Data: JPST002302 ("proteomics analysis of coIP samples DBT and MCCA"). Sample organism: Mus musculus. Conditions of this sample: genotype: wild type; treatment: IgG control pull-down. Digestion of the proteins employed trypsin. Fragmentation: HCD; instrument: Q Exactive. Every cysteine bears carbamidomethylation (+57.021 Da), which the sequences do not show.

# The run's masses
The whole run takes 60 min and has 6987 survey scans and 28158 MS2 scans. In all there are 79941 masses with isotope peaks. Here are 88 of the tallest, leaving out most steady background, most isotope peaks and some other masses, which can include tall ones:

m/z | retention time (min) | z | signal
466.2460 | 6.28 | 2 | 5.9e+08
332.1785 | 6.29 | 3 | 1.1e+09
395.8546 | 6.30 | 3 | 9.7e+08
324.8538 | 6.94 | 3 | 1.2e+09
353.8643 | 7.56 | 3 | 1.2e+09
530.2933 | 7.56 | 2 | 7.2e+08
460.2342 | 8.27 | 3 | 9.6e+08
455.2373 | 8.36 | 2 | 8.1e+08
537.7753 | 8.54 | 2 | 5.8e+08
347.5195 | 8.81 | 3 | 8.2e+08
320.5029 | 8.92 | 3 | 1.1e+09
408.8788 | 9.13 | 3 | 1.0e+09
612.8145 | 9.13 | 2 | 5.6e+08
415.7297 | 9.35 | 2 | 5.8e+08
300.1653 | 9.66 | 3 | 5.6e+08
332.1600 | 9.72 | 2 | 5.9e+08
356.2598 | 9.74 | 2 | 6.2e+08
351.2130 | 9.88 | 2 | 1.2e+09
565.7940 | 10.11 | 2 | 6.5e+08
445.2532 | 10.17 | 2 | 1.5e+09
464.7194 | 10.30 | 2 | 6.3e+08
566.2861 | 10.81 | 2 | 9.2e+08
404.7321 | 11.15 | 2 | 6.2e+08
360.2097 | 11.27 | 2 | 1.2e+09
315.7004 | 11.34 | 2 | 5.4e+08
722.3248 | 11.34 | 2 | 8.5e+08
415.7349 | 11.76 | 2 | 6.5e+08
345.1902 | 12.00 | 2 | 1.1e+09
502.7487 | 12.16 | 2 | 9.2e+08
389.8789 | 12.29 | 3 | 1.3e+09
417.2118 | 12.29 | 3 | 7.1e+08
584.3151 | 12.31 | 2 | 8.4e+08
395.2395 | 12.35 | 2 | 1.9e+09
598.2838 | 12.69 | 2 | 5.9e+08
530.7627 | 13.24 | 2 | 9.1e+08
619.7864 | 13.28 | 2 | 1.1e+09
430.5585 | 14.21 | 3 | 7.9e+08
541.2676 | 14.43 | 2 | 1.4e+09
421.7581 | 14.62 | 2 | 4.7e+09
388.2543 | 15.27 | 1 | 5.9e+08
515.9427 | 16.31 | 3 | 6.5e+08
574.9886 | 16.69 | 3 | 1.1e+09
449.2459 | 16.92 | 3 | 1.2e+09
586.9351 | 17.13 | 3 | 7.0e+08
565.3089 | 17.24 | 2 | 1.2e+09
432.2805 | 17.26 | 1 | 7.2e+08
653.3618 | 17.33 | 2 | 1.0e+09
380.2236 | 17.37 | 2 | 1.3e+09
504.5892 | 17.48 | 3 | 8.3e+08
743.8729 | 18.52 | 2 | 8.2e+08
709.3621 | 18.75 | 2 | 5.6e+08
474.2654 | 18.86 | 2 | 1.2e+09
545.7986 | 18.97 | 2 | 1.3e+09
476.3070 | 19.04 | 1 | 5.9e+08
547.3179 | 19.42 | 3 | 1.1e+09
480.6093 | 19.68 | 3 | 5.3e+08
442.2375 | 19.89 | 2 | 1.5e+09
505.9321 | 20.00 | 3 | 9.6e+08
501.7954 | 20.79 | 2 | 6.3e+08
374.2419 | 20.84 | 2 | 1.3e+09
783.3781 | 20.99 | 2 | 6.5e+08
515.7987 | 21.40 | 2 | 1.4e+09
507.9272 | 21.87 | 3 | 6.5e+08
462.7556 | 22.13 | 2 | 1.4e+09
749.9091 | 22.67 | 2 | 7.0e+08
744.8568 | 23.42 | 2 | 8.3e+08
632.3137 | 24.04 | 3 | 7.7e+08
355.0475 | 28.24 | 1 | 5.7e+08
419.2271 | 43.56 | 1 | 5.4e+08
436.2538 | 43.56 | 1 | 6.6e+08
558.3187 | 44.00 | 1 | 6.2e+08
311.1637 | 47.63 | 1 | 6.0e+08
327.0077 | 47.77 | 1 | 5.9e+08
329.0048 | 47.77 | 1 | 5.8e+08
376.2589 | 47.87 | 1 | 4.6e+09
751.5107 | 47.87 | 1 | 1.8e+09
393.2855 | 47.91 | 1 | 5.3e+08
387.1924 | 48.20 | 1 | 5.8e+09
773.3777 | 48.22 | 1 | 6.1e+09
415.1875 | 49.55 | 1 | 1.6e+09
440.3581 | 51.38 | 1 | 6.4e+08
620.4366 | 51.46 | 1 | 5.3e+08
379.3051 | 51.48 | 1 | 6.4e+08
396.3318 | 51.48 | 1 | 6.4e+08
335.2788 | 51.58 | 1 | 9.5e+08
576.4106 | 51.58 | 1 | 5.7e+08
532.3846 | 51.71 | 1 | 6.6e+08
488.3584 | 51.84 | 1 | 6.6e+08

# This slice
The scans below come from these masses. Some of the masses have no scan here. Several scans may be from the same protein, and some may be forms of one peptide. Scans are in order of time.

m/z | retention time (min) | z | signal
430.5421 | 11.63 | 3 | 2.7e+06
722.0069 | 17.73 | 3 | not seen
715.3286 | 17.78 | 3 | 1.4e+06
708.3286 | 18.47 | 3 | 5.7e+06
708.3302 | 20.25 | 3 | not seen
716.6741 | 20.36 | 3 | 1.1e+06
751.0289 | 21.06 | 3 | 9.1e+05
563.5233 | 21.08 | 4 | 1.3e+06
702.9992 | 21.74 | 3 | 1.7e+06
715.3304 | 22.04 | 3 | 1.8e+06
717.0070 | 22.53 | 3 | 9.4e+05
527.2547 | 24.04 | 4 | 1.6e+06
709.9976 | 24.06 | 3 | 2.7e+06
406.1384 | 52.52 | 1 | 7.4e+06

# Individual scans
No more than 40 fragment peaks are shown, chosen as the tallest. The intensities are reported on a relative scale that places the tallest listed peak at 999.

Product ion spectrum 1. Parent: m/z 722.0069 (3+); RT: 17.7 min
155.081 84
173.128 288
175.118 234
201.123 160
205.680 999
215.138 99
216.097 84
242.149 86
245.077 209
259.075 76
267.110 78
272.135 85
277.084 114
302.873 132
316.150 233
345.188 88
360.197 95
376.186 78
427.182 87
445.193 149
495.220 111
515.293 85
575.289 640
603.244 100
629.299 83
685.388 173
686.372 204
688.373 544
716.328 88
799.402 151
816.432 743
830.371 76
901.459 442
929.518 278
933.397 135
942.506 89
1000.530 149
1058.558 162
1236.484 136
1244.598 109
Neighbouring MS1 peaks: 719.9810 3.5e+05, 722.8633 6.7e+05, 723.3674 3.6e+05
Possible sequences:
1) (+42.01)-KMEGDLNEM(+15.99)EIQLSQANR | moderate, 80%
Marked peaks: internal LS-CO 173.128; y1 175.118; internal LS 201.123; internal SQ 216.097; internal IQ 242.149; internal EM(+15.99)-H2O 259.075; y2-NH3 272.135; internal EM(+15.99) 277.084; y3 360.197; y5 575.289; b5 603.244; y6 688.373; b6 716.328; y7-NH3 799.402; y7 816.432; b7 830.371; y8 929.518; y9 1058.558

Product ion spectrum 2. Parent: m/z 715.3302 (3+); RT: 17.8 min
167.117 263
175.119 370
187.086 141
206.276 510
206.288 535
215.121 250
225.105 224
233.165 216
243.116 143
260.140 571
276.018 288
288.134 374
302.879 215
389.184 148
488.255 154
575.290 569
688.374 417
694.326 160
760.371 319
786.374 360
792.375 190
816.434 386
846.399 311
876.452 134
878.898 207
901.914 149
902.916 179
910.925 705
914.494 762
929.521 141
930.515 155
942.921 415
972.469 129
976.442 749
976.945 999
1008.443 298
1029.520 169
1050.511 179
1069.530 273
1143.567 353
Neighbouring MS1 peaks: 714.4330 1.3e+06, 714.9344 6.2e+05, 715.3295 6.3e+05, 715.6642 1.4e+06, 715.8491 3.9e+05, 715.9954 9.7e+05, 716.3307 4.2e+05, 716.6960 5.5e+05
Possible sequences:
1) KMEGDLNEM(+15.99)EIQLSQANR, carrying a sodium ion in place of a proton (+21.982 Da) at an undetermined site | high, 85%
Marked peaks: y1 175.119; b2-NH3 243.116; b2 260.140; b3 389.184; y4 488.255; y5 575.290; y6 688.374; y13-CH4SO++ 760.371; y13++ 792.375; y7 816.434; y16-CH4SO++ 910.925; y8 929.521; y16++ 942.921; y17-CH4SO++ 976.442; y17-CH4SO++ M+1 976.945; y17++ 1008.443

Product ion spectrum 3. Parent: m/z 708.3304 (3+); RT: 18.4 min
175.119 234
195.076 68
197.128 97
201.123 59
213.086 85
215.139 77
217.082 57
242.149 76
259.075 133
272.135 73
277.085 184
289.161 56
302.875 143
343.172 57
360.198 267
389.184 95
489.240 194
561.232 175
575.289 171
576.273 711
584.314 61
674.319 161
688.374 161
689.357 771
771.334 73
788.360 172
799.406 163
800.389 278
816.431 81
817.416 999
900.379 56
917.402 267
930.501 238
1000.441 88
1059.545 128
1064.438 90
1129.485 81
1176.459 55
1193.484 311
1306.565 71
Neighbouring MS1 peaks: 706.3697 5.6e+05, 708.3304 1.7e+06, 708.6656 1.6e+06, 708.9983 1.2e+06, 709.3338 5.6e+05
Possible sequences:
1) KMEGDLNEM(+15.99)EIQLSQ(+0.98)ANR | very high, 99%
Marked peaks: y1 175.119; internal LS 201.123; internal SQ(+0.98) 217.082; internal IQ 242.149; internal EM(+15.99)-H2O 259.075; y2-NH3 272.135; internal EM(+15.99) 277.085; y2 289.161; y3-NH3 343.172; y3 360.198; b3 389.184; y4 489.240; b5 561.232; y5 576.273; b6 674.319; y6 689.357; b7-NH3 771.334; b7 788.360; y7-H2O 799.406; y7-NH3 800.389; y7 817.416; b8-NH3 900.379; b8 917.402; y8 930.501; b9-CH4SO 1000.441; y9 1059.545; b9 1064.438; b10-CH4SO 1129.485; b10-NH3 1176.459; b10 1193.484; b11 1306.565

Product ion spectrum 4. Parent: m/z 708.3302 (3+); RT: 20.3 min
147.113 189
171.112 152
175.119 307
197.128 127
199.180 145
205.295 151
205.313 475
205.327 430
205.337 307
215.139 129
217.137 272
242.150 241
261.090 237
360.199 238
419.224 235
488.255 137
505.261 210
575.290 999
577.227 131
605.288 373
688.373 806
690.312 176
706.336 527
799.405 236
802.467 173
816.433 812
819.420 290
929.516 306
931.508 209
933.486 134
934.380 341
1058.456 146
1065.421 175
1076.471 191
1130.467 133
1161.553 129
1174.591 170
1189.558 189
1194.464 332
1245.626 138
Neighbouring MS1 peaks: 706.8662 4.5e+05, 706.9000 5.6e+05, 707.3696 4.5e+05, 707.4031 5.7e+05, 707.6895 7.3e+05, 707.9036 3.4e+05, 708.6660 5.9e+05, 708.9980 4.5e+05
Against scan 2, the neutral mass is about 21.00 Da lighter. The peaks in common include that scan's y1, y4, y5, y6, y7 and y8.
Possible sequences:
1) KM(+15.99)EGDLN(+0.98)EMEIQLSQANR | high, 95%
Marked peaks: y1 175.119; internal IQ 242.150; internal EM 261.090; y3 360.199; y4 488.255; y5 575.290; b5 577.227; y6 688.373; b6 690.312; y7-NH3 799.405; y7 816.433; y8 929.516; b8 934.380; b9 1065.421; b10-CH4SO 1130.467; b10 1194.464

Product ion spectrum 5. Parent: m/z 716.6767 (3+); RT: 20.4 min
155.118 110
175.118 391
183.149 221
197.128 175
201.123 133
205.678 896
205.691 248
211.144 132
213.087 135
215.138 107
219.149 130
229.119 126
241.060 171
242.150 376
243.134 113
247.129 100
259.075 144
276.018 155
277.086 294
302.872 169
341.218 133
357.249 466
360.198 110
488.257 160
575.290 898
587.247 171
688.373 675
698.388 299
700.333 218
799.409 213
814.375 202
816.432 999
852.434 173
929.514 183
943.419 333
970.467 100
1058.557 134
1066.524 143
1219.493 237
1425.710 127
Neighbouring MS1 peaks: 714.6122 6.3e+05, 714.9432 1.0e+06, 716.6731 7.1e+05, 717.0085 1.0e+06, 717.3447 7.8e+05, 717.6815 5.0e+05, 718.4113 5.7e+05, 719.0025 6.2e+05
Compared with scan 2, this peptide measures about 4.04 Da heavier. The peaks in common include scan 2's y1, y4, y5, y6, y7 and y8.
Possible sequences:
1) (+26.02)-KMEGDLNEM(+15.99)EIQLSQANR | high, 90%
Marked peaks: b1 155.118; y1 175.118; internal LS 201.123; internal EI-CO 215.138; internal DL 229.119; internal IQ 242.150; internal EI 243.134; internal EM(+15.99)-H2O 259.075; internal EM(+15.99) 277.086; y3 360.198; y4 488.257; y5 575.290; b5 587.247; y6 688.373; b6 700.333; y7-NH3 799.409; b7 814.375; y7 816.432; y8 929.514; b8 943.419; y9 1058.557; b10 1219.493

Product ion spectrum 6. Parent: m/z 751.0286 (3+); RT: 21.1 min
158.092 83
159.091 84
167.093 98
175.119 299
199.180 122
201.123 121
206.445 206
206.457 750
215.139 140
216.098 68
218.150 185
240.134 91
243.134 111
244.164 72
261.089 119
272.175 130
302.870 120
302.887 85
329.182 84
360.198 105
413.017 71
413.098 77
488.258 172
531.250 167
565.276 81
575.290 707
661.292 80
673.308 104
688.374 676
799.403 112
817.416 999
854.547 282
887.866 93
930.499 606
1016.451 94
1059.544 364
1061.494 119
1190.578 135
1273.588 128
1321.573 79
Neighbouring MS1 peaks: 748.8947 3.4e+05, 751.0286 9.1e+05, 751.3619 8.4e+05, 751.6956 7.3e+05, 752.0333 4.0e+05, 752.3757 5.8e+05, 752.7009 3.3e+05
Compared with scan 3, this peptide measures about 128.09 Da heavier. Recurring here: that scan's y1, y3, y7, y8 and y9. Shifted by that mass: that scan's b10 to 1321.573 (b11 here).
Possible sequences:
1) KKM(+15.99)EGDLNEMEIQ(+0.98)LSQANR | very high, 99%
Marked peaks: y1-NH3 158.092; y1 175.119; internal LS 201.123; internal EI-CO 215.139; internal SQ 216.098; internal EI 243.134; internal EM 261.089; internal LSQ 329.182; y3 360.198; y4 488.258; b9++ 531.250; y5 575.290; b11++ 661.292; y6 688.374; y7-H2O 799.403; y7 817.416; y8 930.499; y9 1059.544; b9 1061.494; y10 1190.578; b11 1321.573

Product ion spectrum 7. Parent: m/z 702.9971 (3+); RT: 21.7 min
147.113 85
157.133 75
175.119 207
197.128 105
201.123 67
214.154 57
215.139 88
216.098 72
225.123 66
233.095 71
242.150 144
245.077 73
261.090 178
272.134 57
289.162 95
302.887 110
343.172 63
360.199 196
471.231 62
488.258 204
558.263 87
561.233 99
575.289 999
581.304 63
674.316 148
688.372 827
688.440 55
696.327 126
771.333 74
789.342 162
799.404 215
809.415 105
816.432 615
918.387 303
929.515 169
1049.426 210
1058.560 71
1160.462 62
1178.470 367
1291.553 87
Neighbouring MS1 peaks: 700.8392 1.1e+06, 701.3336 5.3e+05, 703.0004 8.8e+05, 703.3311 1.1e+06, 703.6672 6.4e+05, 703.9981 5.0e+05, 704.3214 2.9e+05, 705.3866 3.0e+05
Against scan 4, the neutral mass is about 16.00 Da lighter. Recurring here: scan 4's y1, y3, y4, y5, y6, y7 and y8. Shifted by that mass: scan 4's b5 to 561.233, b6 to 674.316, b8 to 918.387, b9 to 1049.426, b10 to 1178.470.
Possible sequences:
1) KMEGDLN(+0.98)EMEIQLSQANR | very high, 99%
Marked peaks: y1 175.119; internal LS 201.123; internal IQ-CO 214.154; internal SQ 216.098; internal ME-CO 233.095; internal IQ 242.150; internal N(+0.98)E 245.077; internal ME 261.090; y2-NH3 272.134; y2 289.162; y3-NH3 343.172; y3 360.199; y4-NH3 471.231; y4 488.258; y5-NH3 558.263; b5 561.233; y5 575.289; b6 674.316; y6 688.372; b7-H2O 771.333; b7 789.342; y7-NH3 799.404; y7 816.432; b8 918.387; y8 929.515; b9 1049.426; y9 1058.560; b10-H2O 1160.462; b10 1178.470; b11 1291.553

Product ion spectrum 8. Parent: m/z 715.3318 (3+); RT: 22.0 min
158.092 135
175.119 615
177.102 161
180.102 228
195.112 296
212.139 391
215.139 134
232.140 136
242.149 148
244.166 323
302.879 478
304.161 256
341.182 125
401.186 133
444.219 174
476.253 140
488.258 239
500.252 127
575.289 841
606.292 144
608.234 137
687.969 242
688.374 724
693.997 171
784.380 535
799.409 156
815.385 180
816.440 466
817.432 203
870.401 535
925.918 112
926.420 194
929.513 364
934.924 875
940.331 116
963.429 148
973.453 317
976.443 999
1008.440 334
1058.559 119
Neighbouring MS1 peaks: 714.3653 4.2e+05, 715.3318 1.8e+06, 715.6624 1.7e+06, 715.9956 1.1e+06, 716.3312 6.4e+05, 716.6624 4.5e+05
Same precursor as scan 2, but 4 min later. A modification may sit on another residue here, which would move the fragments between the two sites. Shared peaks include that scan's y1, y4, y5, y6, y8 and y17++.
Possible sequences:
1) KM(+15.99)EGDLNEMEIQLSQANR plus a sodium ion in place of a proton (+21.982 Da), site not determined | low, 55%
2) KMEGDLNEM(+15.99)EIQLSQANR with a sodium ion in place of a proton (+21.982 Da); the site is not settled | very low, 35%
Marked peaks, assuming the first: y1-NH3 158.092; y1 175.119; b2-CH4SO 212.139; internal IQ 242.149; b3-CH4SO 341.182; y4 488.258; y5 575.289; y10++ 606.292; b10++ 608.234; y6 688.374; prec-CH4SO+++ 693.997; y13++ 784.380; y7-NH3 799.409; y15++ 870.401; y16-H2O++ 925.918; y16-H2O++ M+1 926.420; y8 929.513; y16++ 934.924; y17-CH4SO++ 976.443; y17++ 1008.440

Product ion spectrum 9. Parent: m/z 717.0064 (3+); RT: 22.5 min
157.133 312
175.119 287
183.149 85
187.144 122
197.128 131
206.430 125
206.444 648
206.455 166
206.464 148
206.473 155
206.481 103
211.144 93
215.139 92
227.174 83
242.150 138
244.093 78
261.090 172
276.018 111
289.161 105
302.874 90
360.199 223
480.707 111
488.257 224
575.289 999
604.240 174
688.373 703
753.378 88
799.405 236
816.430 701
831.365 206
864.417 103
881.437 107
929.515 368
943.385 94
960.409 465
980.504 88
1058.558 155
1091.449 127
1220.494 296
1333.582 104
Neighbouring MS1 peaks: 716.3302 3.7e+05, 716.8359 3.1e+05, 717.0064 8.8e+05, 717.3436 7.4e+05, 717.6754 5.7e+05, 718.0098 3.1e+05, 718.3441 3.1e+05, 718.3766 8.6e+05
Compared with scan 7, the neutral mass is about 42.03 Da heavier. Shared peaks include that scan's y2, y3, y4, y5, y6, y7, y8 and y9. Shifted by that mass: scan 7's b7 to 831.365, b8 to 960.409, b9 to 1091.449, b10 to 1220.494, b11 to 1333.582.
Possible sequences:
1) (+43.01)-KMEGDLNEMEIQLSQANR | low, 60%
Marked peaks: y1 175.119; internal IQ 242.150; internal NE 244.093; internal ME 261.090; y2 289.161; y3 360.199; b8++ 480.707; y4 488.257; y5 575.289; b5 604.240; y6 688.373; y7-NH3 799.405; y7 816.430; b7 831.365; y8 929.515; b8-NH3 943.385; b8 960.409; y9 1058.558; b9 1091.449; b10 1220.494; b11 1333.582

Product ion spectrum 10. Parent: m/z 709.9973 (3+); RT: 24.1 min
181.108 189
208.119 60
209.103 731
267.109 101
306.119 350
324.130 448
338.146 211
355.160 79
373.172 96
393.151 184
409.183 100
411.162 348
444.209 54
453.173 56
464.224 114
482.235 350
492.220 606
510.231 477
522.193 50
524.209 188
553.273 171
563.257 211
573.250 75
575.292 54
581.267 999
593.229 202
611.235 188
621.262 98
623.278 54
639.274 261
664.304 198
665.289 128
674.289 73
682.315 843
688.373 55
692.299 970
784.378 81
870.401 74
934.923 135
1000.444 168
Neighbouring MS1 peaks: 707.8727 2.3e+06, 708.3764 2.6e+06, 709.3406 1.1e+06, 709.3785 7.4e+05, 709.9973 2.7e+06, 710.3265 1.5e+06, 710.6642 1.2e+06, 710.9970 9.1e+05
Possible sequences:
1) KMEGDLNEMEIQLSQANR, carrying a sodium ion in place of a proton (+21.982 Da) at an undetermined site | low, 40%
Marked peaks: y5 575.292; y6 688.373; y13++ 784.378; y15++ 870.401; y16++ 934.923; y17++ 1000.444

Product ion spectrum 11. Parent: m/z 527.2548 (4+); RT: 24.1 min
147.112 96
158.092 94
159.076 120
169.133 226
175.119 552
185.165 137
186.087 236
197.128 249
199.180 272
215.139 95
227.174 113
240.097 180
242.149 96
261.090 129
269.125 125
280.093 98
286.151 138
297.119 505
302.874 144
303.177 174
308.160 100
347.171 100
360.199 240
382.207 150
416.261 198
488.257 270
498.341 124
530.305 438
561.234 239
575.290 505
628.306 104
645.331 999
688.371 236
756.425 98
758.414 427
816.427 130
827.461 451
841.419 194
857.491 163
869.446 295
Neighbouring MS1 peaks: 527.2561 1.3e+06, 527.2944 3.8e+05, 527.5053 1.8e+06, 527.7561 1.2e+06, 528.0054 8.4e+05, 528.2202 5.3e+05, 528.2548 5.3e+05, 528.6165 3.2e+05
Compared with scan 7, this peptide measures about 0.98 Da lighter. Recurring here: scan 7's b5, y1, y3, y4, y5, y6 and y7.
Possible sequences:
1) KMEGDLNEMEIQLSQANR | high, 90%
Marked peaks: y1-NH3 158.092; y1 175.119; y3 360.199; y4 488.257; b5 561.234; y5 575.290; y6 688.371; y7 816.427

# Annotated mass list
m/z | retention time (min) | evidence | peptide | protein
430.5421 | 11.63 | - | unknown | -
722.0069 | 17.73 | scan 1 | (+42.01)-KMEGDLNEM(+15.99)EIQLSQANR (uncertain) | Myh6, if the peptide is right
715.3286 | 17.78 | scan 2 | KMEGDLNEM(+15.99)EIQLSQANR and a sodium ion in place of a proton (+21.982 Da), position not fixed by the fragments | Myh6
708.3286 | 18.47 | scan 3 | KMEGDLNEM(+15.99)EIQLSQ(+0.98)ANR | Myh6
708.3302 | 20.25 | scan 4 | KM(+15.99)EGDLN(+0.98)EMEIQLSQANR | Myh6
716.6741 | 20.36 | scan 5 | (+26.02)-KMEGDLNEM(+15.99)EIQLSQANR | Myh6
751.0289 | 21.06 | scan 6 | KKM(+15.99)EGDLNEMEIQ(+0.98)LSQANR | Myh6
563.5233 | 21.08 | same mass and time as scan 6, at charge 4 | KKM(+15.99)EGDLNEMEIQ(+0.98)LSQANR | Myh6
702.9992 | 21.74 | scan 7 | KMEGDLN(+0.98)EMEIQLSQANR | Myh6
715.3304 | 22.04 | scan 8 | KM(+15.99)EGDLNEMEIQLSQANR with a sodium ion in place of a proton (+21.982 Da); the site is not settled (site uncertain) | Myh6
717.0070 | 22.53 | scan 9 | (+43.01)-KMEGDLNEMEIQLSQANR (uncertain) | Myh6, if the peptide is right
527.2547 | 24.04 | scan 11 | KMEGDLNEMEIQLSQANR | Myh6
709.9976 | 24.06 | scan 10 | KMEGDLNEMEIQLSQANR plus a sodium ion in place of a proton (+21.982 Da), site not determined (only a guess) | Myh6, if the peptide is right
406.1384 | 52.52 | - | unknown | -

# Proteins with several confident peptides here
- Scans 2, 3, 4, 5, 6, 7, 8 and 11: 2 peptides of Myosin-6 (Myh6, Q02566). These scans cover residues 1618-1636 of its 1938 residues. Scans 1, 9 and 10 may belong here too.